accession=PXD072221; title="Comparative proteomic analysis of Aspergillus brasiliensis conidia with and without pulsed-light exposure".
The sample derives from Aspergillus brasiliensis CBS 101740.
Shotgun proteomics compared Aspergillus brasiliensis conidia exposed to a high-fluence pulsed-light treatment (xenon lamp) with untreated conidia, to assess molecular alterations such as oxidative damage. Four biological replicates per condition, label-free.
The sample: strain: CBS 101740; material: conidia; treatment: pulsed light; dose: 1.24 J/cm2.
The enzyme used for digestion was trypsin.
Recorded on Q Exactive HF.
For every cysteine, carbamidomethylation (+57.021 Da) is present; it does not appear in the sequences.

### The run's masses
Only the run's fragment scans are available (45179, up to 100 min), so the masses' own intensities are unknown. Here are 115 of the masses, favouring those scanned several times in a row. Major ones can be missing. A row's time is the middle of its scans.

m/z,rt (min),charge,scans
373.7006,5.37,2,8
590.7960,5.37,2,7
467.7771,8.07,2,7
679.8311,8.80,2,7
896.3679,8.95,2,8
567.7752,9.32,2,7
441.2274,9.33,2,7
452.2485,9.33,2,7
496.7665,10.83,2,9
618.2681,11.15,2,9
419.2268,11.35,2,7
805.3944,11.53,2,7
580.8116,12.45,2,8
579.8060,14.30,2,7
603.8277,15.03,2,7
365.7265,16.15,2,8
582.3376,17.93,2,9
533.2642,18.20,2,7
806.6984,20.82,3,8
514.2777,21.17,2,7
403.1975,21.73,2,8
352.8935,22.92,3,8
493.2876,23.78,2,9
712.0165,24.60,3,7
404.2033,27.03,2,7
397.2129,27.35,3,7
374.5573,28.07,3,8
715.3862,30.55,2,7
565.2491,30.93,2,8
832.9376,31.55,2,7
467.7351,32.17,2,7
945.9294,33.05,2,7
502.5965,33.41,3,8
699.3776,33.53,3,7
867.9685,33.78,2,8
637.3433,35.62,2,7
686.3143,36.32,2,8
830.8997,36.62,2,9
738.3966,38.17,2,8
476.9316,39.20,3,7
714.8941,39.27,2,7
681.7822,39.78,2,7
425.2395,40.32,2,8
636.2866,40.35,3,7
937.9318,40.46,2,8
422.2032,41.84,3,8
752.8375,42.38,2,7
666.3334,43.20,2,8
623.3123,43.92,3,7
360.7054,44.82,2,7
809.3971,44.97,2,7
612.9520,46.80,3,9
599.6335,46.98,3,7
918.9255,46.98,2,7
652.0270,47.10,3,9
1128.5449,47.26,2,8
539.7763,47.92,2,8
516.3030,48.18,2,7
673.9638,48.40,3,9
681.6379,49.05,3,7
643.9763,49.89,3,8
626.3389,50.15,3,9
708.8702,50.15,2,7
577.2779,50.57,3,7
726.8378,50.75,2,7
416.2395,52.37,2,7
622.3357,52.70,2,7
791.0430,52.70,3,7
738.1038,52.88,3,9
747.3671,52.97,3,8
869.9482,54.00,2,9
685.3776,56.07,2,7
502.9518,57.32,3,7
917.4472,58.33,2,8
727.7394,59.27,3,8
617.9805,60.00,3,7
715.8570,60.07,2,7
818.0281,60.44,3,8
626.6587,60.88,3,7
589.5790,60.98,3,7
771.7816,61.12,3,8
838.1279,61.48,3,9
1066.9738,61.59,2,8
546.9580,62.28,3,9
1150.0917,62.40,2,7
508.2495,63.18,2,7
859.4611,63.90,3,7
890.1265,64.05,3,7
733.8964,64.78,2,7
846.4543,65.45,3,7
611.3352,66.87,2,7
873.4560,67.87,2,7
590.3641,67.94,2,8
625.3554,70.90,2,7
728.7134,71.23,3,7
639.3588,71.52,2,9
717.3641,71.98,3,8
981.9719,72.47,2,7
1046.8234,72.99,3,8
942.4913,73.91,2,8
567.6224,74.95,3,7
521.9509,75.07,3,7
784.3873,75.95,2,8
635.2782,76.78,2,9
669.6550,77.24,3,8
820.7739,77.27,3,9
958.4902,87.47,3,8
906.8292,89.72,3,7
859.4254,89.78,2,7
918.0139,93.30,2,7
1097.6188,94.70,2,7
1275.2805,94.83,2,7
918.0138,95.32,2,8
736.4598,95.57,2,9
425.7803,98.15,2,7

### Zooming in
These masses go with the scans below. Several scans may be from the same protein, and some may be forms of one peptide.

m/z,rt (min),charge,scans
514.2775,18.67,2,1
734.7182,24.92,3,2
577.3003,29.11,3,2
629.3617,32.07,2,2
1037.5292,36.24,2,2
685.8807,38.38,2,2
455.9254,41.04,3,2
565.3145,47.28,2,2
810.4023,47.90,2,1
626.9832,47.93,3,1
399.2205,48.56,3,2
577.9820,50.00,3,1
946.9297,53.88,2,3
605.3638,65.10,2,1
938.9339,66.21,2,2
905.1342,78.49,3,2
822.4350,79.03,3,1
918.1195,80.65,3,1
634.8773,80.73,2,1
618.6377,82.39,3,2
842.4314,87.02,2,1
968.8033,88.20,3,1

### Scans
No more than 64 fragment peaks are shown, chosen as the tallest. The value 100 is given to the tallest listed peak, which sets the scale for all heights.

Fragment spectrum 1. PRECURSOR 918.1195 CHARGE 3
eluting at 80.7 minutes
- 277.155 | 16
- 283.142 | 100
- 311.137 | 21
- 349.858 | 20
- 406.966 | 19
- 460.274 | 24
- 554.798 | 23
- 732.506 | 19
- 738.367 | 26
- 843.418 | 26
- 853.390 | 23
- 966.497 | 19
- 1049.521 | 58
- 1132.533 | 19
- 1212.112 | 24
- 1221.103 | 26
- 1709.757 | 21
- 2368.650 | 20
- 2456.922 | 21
Ranked matches:
1. YFETLPYRLDESTGLIDYDALEK picked at isotope +1, probable
Source protein: Serine hydroxymethyltransferase (ASPBRDRAFT_161811, A0A1L9U748)
Marked peaks: a2 (283.142) | y18++ (1049.521) | y21++ (1221.103) | y6 (738.367) | y21-H2O++ (1212.112) | y4 (460.274) | y7 (853.390) | b2 (311.137)

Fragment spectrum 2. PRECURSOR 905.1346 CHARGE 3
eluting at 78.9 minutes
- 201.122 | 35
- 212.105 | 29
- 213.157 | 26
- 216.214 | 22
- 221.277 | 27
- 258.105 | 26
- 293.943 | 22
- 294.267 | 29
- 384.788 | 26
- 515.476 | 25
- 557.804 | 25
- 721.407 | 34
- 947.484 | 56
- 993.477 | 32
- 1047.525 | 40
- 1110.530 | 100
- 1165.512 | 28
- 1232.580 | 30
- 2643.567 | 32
Ranked matches:
1. KNPNAPVPELLDQTFTSVDQQLEK picked at isotope +2, uncertain
Source protein: PPM-type phosphatase domain-containing protein (ASPBRDRAFT_36394, A0A1L9UZV4), if the peptide is right
Marked peaks: b9 (947.484) | y9 (1047.525) | b7 (721.407)

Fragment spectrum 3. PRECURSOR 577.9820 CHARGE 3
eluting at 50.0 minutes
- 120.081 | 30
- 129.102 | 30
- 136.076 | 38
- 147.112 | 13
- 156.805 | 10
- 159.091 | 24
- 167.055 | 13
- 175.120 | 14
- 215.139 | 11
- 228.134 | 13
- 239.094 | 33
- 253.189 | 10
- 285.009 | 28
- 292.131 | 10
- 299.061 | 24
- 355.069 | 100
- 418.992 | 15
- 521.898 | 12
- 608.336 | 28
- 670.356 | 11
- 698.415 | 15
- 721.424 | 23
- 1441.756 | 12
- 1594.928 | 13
Ranked matches: unknown

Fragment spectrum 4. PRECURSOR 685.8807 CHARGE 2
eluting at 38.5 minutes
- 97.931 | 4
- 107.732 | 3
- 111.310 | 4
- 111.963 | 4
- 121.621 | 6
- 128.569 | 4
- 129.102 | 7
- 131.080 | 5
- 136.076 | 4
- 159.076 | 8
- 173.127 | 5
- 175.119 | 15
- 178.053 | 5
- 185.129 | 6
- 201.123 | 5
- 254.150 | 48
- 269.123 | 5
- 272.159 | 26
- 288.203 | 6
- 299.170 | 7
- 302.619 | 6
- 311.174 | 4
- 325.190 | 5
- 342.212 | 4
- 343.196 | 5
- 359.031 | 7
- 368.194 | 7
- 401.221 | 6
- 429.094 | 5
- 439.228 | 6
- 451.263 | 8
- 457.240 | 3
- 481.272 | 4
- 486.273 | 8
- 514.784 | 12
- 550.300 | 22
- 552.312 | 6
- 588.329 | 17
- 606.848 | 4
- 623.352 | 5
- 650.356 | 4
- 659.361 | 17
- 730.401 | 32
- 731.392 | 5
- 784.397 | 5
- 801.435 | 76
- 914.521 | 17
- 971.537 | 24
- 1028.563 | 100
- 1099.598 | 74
Ranked matches:
1. ASIAGGIAAAHYIR, secure
Source protein: Fructose-bisphosphate aldolase (ASPBRDRAFT_115671, A0A1L9UX01)
Marked peaks: y10 (1028.563) | y7 (801.435) | y11 (1099.598) | b3-H2O (254.150) | y6 (730.401) | b3 (272.159) | y9 (971.537) | y11++ (550.300) | y5 (659.361) | y8 (914.521) | y4 (588.329) | y1 (175.119) | y10++ (514.784) | y9++ (486.273) | b2 (159.076) | y3 (451.263) | int. IAGG (299.170) | b6-H2O (439.228) | int. IA (185.129) | b7-H2O (552.312) | y2 (288.203) | y7++ (401.221) | int. SI (201.123) | b4 (343.196) | a2 (131.080) | b8-H2O (623.352) | b4-H2O (325.190) | int. SI-CO (173.127) | y12++ (606.848) | imm Y (136.076) | y13++ (650.356) | b6 (457.240)

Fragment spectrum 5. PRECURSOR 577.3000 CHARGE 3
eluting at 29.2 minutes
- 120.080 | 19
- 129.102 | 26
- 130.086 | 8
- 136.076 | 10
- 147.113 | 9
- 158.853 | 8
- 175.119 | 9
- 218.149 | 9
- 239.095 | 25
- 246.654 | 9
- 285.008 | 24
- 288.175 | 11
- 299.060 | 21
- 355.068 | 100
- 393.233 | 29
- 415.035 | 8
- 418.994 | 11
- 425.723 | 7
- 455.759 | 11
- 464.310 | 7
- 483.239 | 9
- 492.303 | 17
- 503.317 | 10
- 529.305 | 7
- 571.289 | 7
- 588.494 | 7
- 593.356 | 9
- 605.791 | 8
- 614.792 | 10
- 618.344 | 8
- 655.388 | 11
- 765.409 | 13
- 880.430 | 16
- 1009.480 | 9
Ranked matches:
1. RVHVTQEDFDLATAK, secure
Source protein: 26S proteasome regulatory subunit 8 homolog (ASPBRDRAFT_114682, A0A1L9UYZ9)
Marked peaks: b3 (393.233) | y1-H2O (129.102) | b2-NH3++ (120.080) | b4 (492.303) | y8 (880.430) | y7 (765.409) | b5-H2O++ (288.175) | y5 (503.317) | b5 (593.356) | y9 (1009.480) | y1 (147.113) | b8++ (483.239) | b4++ (246.654) | y2 (218.149) | y6 (618.344) | y1-NH3 (130.086) | precursor-H2O+++ (571.289) | b7++ (425.723)

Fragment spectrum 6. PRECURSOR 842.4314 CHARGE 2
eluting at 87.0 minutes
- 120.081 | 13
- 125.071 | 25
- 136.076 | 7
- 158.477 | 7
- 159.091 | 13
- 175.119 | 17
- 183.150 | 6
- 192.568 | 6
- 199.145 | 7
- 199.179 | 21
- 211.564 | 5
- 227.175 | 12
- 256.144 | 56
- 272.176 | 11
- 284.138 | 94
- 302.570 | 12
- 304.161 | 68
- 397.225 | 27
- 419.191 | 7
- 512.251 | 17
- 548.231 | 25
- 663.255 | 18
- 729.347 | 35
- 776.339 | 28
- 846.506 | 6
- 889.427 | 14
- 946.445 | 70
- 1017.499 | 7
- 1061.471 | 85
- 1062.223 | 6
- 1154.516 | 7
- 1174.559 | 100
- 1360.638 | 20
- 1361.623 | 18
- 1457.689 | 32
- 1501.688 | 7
Ranked matches:
1. LLPWLDGLLDEDER, secure
Source protein: Fructose-bisphosphate aldolase (ASPBRDRAFT_115671, A0A1L9UX01)
Marked peaks: y10 (1174.559) | int. PW (284.138) | y9 (1061.471) | y8 (946.445) | y2 (304.161) | int. PW-CO (256.144) | y12++ (729.347) | y12 (1457.689) | y6 (776.339) | int. LPW (397.225) | y4 (548.231) | a2 (199.179) | y11 (1360.638) | y5 (663.255) | int. PWLD (512.251) | y1 (175.119) | y7 (889.427) | imm W (159.091) | b2 (227.175) | y3 (419.191)

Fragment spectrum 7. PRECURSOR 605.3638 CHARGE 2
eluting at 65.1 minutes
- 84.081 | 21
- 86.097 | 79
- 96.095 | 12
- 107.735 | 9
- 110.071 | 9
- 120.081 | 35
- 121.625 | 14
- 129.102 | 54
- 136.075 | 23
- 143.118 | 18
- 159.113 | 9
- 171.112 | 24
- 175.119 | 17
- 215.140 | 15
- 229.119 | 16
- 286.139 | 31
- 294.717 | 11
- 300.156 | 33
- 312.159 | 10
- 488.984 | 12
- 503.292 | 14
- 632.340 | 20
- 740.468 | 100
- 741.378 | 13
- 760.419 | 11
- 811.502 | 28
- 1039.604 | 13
Ranked matches:
1. VADLAPIILER, secure
Source protein: ubiquitinyl hydrolase 1 (ASPBRDRAFT_157239, A0A1L9UCI2)
Marked peaks: y6 (740.468) | imm L/I (86.097) | int. ADL (300.156) | b3 (286.139) | y7 (811.502) | b2 (171.112) | a2 (143.118) | y1 (175.119) | int. DL (229.119) | y9 (1039.604)

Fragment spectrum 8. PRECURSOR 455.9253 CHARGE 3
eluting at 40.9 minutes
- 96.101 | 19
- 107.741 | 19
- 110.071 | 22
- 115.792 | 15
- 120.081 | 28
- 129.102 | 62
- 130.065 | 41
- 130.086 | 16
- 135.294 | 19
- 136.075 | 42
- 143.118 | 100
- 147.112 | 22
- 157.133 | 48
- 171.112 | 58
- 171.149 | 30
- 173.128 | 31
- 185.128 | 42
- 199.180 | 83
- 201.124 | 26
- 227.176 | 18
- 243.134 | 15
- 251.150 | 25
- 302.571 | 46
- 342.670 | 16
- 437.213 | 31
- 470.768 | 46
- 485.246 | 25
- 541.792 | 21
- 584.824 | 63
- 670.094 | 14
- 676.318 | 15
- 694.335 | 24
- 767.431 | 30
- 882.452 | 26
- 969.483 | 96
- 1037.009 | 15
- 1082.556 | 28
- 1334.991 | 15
Ranked matches:
1. VALLSDSYKLEK, secure
Source protein: 26S proteasome regulatory subunit 8 homolog (ASPBRDRAFT_114682, A0A1L9UYZ9)
Marked peaks: a2 (143.118) | y8 (969.483) | y1-H2O (129.102) | b2 (171.112) | imm Y (136.075) | y6 (767.431) | y9 (1082.556) | y7 (882.452) | y8++ (485.246) | y1 (147.112) | y9++ (541.792) | y1-NH3 (130.086)

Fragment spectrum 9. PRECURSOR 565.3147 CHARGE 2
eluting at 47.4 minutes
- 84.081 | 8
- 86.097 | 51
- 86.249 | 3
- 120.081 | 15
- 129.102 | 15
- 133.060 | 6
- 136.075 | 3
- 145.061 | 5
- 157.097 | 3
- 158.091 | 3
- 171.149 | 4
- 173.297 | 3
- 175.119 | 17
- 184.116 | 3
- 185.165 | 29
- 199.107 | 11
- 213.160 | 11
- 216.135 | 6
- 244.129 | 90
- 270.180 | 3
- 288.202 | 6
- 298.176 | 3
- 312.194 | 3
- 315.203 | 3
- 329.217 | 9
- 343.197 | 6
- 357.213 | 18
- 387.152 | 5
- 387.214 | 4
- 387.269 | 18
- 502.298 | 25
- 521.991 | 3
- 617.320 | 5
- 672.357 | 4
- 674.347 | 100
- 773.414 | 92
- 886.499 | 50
Ranked matches:
1. SGVIVGDDVLR, secure
Source protein: Fructose-bisphosphate aldolase (ASPBRDRAFT_115671, A0A1L9UX01)
Marked peaks: y6 (674.347) | y7 (773.414) | b3 (244.129) | imm L/I (86.097) | y8 (886.499) | int. VI-CO (185.165) | y4 (502.298) | b4 (357.213) | y3 (387.269) | y1 (175.119) | int. GV-CO (129.102) | int. VI (213.160) | a4 (329.217) | a3 (216.135) | y2 (288.202) | int. VGDD (387.152) | b2 (145.061) | y5 (617.320) | y7++ (387.214) | int. GVI (270.180) | y1-NH3 (158.091) | int. GV (157.097)

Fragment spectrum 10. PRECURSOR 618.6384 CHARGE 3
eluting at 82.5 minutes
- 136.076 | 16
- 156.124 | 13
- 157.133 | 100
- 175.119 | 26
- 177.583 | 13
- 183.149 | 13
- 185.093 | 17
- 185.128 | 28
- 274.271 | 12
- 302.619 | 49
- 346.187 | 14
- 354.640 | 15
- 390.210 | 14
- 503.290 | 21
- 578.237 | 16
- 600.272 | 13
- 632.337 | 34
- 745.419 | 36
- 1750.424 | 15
Ranked matches: none found

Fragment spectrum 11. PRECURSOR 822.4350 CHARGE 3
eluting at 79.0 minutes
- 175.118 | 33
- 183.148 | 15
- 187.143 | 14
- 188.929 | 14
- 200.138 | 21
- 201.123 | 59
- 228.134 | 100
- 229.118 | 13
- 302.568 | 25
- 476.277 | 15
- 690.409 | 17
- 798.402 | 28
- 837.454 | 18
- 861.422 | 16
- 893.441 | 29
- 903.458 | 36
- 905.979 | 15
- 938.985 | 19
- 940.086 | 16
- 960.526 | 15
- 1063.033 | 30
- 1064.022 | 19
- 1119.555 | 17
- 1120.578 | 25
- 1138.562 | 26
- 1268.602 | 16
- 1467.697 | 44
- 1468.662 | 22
Ranked matches:
1. INITFAPIKAEEGDEFTLTLSR, probable
Source protein: ubiquitinyl hydrolase 1 (ASPBRDRAFT_157239, A0A1L9UCI2)
Marked peaks: b2 (228.134) | int. LS (201.123) | y13 (1467.697) | y16++ (903.458) | y1 (175.118) | y19++ (1063.033) | y14++ (798.402) | y10 (1138.562) | y10-H2O (1120.578) | a2 (200.138) | b17++ (938.985) | y6 (690.409) | y4 (476.277)

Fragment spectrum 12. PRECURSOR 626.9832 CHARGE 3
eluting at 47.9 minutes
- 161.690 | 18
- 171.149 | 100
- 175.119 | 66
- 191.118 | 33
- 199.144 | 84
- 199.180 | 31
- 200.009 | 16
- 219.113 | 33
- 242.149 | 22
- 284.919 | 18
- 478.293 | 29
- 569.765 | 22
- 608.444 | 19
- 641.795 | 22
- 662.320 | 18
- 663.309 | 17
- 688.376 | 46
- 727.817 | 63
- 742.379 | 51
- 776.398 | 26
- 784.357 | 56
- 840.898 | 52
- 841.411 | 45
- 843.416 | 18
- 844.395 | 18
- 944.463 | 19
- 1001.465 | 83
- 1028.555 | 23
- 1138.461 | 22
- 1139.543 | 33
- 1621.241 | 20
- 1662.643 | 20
Ranked matches:
1. VVLLGDGSHGTSEFYAAR, secure
Source protein: Erythromycin esterase (ASPBRDRAFT_129440, A0A1L9UFT1)
Marked peaks: a2 (171.149) | b2 (199.144) | y9 (1001.465) | y1 (175.119) | y14++ (727.817) | y15++ (784.357) | y16++ (840.898) | y12++ (641.795) | y10++ (569.765)

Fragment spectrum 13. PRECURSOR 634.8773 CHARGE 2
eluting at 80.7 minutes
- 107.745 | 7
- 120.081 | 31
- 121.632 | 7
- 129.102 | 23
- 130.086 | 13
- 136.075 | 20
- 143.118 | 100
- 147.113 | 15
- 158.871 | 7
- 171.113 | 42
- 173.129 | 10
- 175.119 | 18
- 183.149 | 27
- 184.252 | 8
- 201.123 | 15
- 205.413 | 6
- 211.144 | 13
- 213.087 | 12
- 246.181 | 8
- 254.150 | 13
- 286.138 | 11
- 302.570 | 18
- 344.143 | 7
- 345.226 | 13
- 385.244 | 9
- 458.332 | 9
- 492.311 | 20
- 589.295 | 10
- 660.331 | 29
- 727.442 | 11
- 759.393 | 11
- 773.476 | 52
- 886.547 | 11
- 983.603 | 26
Ranked matches:
1. GIDPLSLDVLVK, secure
Source protein: T-complex protein 1 subunit zeta (ASPBRDRAFT_177973, A0A1L9UK54)
Marked peaks: a2 (143.118) | y7 (773.476) | b2 (171.113) | int. PL-CO (183.149) | y9 (983.603) | y1-H2O (129.102) | y9++ (492.311) | int. LS (201.123) | y1 (147.113) | y1-NH3 (130.086) | int. PL (211.144) | int. DP (213.087) | y8 (886.547) | b3 (286.138) | int. LS-CO (173.129) | y4 (458.332) | y2 (246.181)

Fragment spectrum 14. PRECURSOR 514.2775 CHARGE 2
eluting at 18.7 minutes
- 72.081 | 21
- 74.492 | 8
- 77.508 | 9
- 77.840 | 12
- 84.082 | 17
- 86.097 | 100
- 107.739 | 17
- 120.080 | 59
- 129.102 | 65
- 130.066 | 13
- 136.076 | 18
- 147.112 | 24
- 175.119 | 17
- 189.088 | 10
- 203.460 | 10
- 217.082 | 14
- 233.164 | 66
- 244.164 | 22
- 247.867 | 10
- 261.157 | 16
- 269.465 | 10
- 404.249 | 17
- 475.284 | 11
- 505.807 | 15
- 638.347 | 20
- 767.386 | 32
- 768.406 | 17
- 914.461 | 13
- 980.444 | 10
Ranked matches:
1. LFEYAKEK, secure
Source protein: Fructose-bisphosphate aldolase (ASPBRDRAFT_115671, A0A1L9UX01)
Marked peaks: imm L/I (86.097) | a2 (233.164) | y1-H2O (129.102) | imm F (120.080) | y6 (767.386) | y1 (147.112) | y5 (638.347) | imm Y (136.076) | imm K-NH3 (84.082) | y3 (404.249) | b2 (261.157) | y7 (914.461) | y4 (475.284)

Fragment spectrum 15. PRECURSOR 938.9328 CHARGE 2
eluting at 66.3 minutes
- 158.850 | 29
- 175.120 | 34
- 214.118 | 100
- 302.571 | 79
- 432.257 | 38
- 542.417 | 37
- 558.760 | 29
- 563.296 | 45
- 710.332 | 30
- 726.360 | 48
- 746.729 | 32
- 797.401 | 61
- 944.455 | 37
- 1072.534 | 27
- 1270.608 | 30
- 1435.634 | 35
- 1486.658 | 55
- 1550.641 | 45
Ranked matches:
1. VNLDTDM[Oxidation]QFAYMSGIR, secure
Source protein: Fructose-bisphosphate aldolase (ASPBRDRAFT_115671, A0A1L9UX01)
Marked peaks: b2 (214.118) | y7 (797.401) | y13-CH4SO (1486.658) | y6 (726.360) | y13 (1550.641) | y5 (563.296) | y4 (432.257) | y8 (944.455) | y12 (1435.634) | y1 (175.120) | y9 (1072.534)

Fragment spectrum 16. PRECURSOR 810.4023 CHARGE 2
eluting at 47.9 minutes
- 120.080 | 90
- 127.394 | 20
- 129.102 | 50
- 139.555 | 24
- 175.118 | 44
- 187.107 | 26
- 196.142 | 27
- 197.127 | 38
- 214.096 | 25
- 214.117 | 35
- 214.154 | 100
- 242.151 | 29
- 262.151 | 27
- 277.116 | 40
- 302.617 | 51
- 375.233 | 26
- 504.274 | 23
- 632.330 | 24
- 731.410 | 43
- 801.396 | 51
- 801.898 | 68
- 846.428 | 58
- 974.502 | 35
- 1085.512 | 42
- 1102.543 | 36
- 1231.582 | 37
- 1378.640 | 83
Ranked matches:
1. QIFEQQDVQELSR, secure
Source protein: ubiquitinyl hydrolase 1 (ASPBRDRAFT_157239, A0A1L9UCI2)
Marked peaks: a2 (214.154) | imm F (120.080) | y11 (1378.640) | precursor-NH3++ (801.898) | y7 (846.428) | precursor-H2O++ (801.396) | y1 (175.118) | y6 (731.410) | y9-NH3 (1085.512) | int. FE (277.116) | y10 (1231.582) | y9 (1102.543) | y8 (974.502) | b2 (242.151) | y2 (262.151) | y3 (375.233) | y5 (632.330) | y4 (504.274)

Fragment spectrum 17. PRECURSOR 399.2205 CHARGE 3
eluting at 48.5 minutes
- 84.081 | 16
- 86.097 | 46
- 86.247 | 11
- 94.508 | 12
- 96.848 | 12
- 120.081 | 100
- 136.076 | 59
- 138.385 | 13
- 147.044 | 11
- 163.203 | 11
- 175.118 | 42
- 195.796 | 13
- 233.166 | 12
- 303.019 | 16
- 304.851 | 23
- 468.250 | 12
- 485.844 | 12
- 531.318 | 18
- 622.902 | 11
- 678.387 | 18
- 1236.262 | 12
Ranked matches:
1. FLEQFKLDR, secure
Source protein: T-complex protein 1 subunit zeta (ASPBRDRAFT_177973, A0A1L9UK54)
Marked peaks: imm F (120.081) | imm L/I (86.097) | y1 (175.118) | y5 (678.387) | y4 (531.318) | imm K-NH3 (84.081) | a2 (233.166) | y7++ (468.250)

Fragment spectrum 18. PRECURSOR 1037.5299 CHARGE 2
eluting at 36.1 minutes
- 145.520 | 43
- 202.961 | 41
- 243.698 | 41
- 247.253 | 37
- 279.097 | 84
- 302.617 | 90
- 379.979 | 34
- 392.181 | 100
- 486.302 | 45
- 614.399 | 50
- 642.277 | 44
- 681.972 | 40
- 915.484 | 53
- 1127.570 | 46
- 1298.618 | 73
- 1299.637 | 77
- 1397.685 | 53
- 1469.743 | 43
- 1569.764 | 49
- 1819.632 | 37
Ranked matches:
1. DYLLTAVGNPDGEDKPNKK, secure
Source protein: Fructose-bisphosphate aldolase (ASPBRDRAFT_115671, A0A1L9UX01)
Marked peaks: b3 (392.181) | b2 (279.097) | y12 (1298.618) | y13 (1397.685) | y8 (915.484) | y5 (614.399) | y15 (1569.764) | y10 (1127.570) | y4 (486.302)

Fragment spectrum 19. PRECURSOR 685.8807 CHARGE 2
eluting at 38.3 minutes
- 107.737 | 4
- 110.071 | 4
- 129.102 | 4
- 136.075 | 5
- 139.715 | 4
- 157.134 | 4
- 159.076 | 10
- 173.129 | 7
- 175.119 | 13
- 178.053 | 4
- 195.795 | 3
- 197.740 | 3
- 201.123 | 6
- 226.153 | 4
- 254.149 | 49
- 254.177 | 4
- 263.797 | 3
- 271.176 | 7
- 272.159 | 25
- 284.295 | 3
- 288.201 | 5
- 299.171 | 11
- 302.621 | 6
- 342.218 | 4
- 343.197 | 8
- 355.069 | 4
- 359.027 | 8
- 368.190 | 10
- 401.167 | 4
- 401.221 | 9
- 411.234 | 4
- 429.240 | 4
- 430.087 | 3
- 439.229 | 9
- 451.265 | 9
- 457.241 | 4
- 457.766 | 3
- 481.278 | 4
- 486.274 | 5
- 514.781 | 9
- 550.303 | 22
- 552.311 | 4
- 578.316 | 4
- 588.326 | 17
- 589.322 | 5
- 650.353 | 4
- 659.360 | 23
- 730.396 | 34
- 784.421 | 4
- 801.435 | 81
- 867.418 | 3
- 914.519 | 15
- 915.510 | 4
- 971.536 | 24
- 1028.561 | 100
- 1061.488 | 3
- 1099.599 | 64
Same precursor as scan 4 and at about the same time. Shared peaks include that scan's y7++, y8, y9, y9++, y10, y10++, y11 and y11++.
Ranked matches:
1. ASIAGGIAAAHYIR, secure
Source protein: Fructose-bisphosphate aldolase (ASPBRDRAFT_115671, A0A1L9UX01)
Marked peaks: y10 (1028.561) | y7 (801.435) | y11 (1099.599) | b3-H2O (254.149) | y6 (730.396) | b3 (272.159) | y9 (971.536) | y5 (659.360) | y11++ (550.303) | y4 (588.326) | y8 (914.519) | y1 (175.119) | int. IAGG (299.171) | b2 (159.076) | y3 (451.265) | y10++ (514.781) | b6-H2O (439.229) | y7++ (401.221) | b4 (343.197) | y2-NH3 (271.176) | int. SI-CO (173.129) | int. SI (201.123) | y9++ (486.274) | imm Y (136.075) | y2 (288.201) | imm H (110.071) | b6 (457.241) | b7-H2O (552.311) | y8++ (457.766)

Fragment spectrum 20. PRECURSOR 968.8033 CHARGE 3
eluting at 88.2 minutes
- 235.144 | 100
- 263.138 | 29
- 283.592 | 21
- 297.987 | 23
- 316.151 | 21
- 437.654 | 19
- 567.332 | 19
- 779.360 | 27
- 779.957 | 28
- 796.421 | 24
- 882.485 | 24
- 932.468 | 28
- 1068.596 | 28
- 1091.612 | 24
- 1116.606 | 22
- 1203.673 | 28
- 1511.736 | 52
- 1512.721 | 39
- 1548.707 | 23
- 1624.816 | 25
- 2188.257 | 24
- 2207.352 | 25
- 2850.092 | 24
Ranked matches:
1. YVEDDDILSDIIGDSDDLLGLEHVNK picked at isotope +2, uncertain
Source protein: ubiquitinyl hydrolase 1 (ASPBRDRAFT_157239, A0A1L9UCI2), if the peptide is right
Marked peaks: a2 (235.144) | y14 (1511.736) | b2 (263.138) | y15 (1624.816) | y7 (796.421) | int. LSD (316.151)

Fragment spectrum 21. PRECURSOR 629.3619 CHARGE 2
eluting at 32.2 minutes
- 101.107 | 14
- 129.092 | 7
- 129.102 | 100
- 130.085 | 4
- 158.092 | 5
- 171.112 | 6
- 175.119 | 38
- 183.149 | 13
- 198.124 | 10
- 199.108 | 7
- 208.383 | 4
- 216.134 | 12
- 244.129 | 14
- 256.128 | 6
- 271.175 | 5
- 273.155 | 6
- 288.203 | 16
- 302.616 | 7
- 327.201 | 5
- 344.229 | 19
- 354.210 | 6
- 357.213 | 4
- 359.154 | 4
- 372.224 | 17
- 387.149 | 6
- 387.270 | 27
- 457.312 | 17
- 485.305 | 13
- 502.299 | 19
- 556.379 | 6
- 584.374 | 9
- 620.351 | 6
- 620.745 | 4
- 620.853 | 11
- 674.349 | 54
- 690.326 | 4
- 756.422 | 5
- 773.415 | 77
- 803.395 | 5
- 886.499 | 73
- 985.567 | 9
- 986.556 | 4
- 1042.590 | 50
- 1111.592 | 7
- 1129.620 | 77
Relative to scan 9, the neutral mass is about 128.09 Da heavier. Shared peaks include that scan's y1, y2, y3, y4, y6, y7 and y8. Shifted by that mass: that scan's b2 to 273.155 (b3 here), b3 to 372.224 (b4 here), b4 to 485.305 (b5 here).
Ranked matches:
1. KSGVIVGDDVLR, secure
Source protein: Fructose-bisphosphate aldolase (ASPBRDRAFT_115671, A0A1L9UX01)
Marked peaks: y7 (773.415) | y11 (1129.620) | y8 (886.499) | y6 (674.349) | y10 (1042.590) | y1 (175.119) | y3 (387.270) | a4 (344.229) | y4 (502.299) | a5 (457.312) | b4 (372.224) | y2 (288.203) | int. SGV (244.129) | a1 (101.107) | b5 (485.305) | b2 (216.134) | precursor-NH3++ (620.853) | b2-H2O (198.124) | b6 (584.374) | y9 (985.567) | b2-NH3 (199.108) | b3-NH3 (256.128) | b4-H2O (354.210) | int. VGDD (387.149) | b3 (273.155) | precursor-H2O++ (620.351) | a6 (556.379) | y2-NH3 (271.175) | b8 (756.422) | y1-NH3 (158.092) | int. SGVI (357.213)

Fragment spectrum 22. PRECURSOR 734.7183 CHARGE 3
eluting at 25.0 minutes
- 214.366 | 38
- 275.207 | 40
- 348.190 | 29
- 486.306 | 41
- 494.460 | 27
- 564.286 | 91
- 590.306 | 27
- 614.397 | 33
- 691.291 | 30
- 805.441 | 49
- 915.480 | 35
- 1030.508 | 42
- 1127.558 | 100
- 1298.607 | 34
Against scan 18, the neutral mass is about 128.09 Da heavier. Shared peaks include scan 18's y4, y5, y8 and y10.
Ranked matches:
1. KDYLLTAVGNPDGEDKPNKK, probable
Source protein: Fructose-bisphosphate aldolase (ASPBRDRAFT_115671, A0A1L9UX01)
Marked peaks: y10 (1127.558) | y10++ (564.286) | b7 (805.441) | y9 (1030.508) | y4 (486.306) | y2 (275.207) | y8 (915.480) | y5 (614.397)

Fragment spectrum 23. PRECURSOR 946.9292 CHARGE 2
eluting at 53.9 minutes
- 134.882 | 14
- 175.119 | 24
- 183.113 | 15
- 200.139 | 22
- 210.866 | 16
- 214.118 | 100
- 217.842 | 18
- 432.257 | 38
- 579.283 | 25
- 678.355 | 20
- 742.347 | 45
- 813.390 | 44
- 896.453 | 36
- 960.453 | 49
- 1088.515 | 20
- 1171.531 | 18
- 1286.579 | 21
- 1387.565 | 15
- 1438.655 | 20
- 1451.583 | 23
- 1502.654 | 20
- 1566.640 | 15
Against scan 15, this peptide measures about 15.99 Da heavier. Recurring here: scan 15's b2, y1 and y4. Moved by the same mass: that scan's y5 to 579.283, y6 to 742.347, y7 to 813.390, y8 to 960.453, y9 to 1088.515.
Ranked matches:
1. VNLDTDM[Oxidation]QFAYM[Oxidation]SGIR, secure
Source protein: Fructose-bisphosphate aldolase (ASPBRDRAFT_115671, A0A1L9UX01)
Marked peaks: b2 (214.118) | y8 (960.453) | y6 (742.347) | y7 (813.390) | y4 (432.257) | y8-CH4SO (896.453) | y5 (579.283) | y1 (175.119) | y11-CH4SO (1286.579) | y6-CH4SO (678.355) | y9 (1088.515) | y13-CH4SO (1502.654) | y13 (1566.640)

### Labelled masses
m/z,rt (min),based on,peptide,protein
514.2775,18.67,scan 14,LFEYAKEK,Fructose-bisphosphate aldolase (A0A1L9UX01)
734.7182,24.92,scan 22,KDYLLTAVGNPDGEDKPNKK,Fructose-bisphosphate aldolase (A0A1L9UX01)
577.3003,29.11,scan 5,RVHVTQEDFDLATAK,26S proteasome regulatory subunit 8 homolog (A0A1L9UYZ9)
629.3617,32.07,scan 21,KSGVIVGDDVLR,Fructose-bisphosphate aldolase (A0A1L9UX01)
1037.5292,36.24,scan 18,DYLLTAVGNPDGEDKPNKK,Fructose-bisphosphate aldolase (A0A1L9UX01)
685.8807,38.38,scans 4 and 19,ASIAGGIAAAHYIR,Fructose-bisphosphate aldolase (A0A1L9UX01)
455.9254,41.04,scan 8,VALLSDSYKLEK,26S proteasome regulatory subunit 8 homolog (A0A1L9UYZ9)
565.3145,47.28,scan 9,SGVIVGDDVLR,Fructose-bisphosphate aldolase (A0A1L9UX01)
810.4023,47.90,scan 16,QIFEQQDVQELSR,ubiquitinyl hydrolase 1 (A0A1L9UCI2)
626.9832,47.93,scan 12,VVLLGDGSHGTSEFYAAR,Erythromycin esterase (A0A1L9UFT1)
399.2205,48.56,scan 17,FLEQFKLDR,T-complex protein 1 subunit zeta (A0A1L9UK54)
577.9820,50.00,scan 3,unknown,-
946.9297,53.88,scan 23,VNLDTDM[Oxidation]QFAYM[Oxidation]SGIR,Fructose-bisphosphate aldolase (A0A1L9UX01)
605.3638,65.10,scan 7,VADLAPIILER,ubiquitinyl hydrolase 1 (A0A1L9UCI2)
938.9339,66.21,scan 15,VNLDTDM[Oxidation]QFAYMSGIR,Fructose-bisphosphate aldolase (A0A1L9UX01)
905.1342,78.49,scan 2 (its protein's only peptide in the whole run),KNPNAPVPELLDQTFTSVDQQLEK picked at isotope +2 (uncertain),"PPM-type phosphatase domain-containing protein (A0A1L9UZV4), if the peptide is right (rests on one peptide)"
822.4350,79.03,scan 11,INITFAPIKAEEGDEFTLTLSR,ubiquitinyl hydrolase 1 (A0A1L9UCI2)
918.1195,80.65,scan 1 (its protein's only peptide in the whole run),YFETLPYRLDESTGLIDYDALEK picked at isotope +1,Serine hydroxymethyltransferase (A0A1L9U748) (rests on one peptide)
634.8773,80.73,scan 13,GIDPLSLDVLVK,T-complex protein 1 subunit zeta (A0A1L9UK54)
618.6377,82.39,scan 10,unknown,-
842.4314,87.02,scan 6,LLPWLDGLLDEDER,Fructose-bisphosphate aldolase (A0A1L9UX01)
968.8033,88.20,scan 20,YVEDDDILSDIIGDSDDLLGLEHVNK picked at isotope +2 (uncertain),"ubiquitinyl hydrolase 1 (A0A1L9UCI2), if the peptide is right"

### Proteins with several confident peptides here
- Scans 4, 6, 9, 14, 15, 18, 19, 21, 22 and 23: 8 peptides of Fructose-bisphosphate aldolase (ASPBRDRAFT_115671, A0A1L9UX01). These scans cover residues 10-29, 82-95, 116-129, 287-302 and 309-328 of its 360 residues.
- Scans 5 and 8: 2 peptides of 26S proteasome regulatory subunit 8 homolog (ASPBRDRAFT_114682, A0A1L9UYZ9). These scans cover residues 97-108 and 358-372 of its 389 residues.
- Scans 7, 11 and 16: 3 peptides of ubiquitinyl hydrolase 1 (ASPBRDRAFT_157239, A0A1L9UCI2). These scans cover residues 285-297, 728-738 and 809-830 of its 1114 residues. Scan 20 may belong here too.
- Scans 13 and 17: 2 peptides of T-complex protein 1 subunit zeta (ASPBRDRAFT_177973, A0A1L9UK54). These scans cover residues 133-141 and 297-308 of its 540 residues.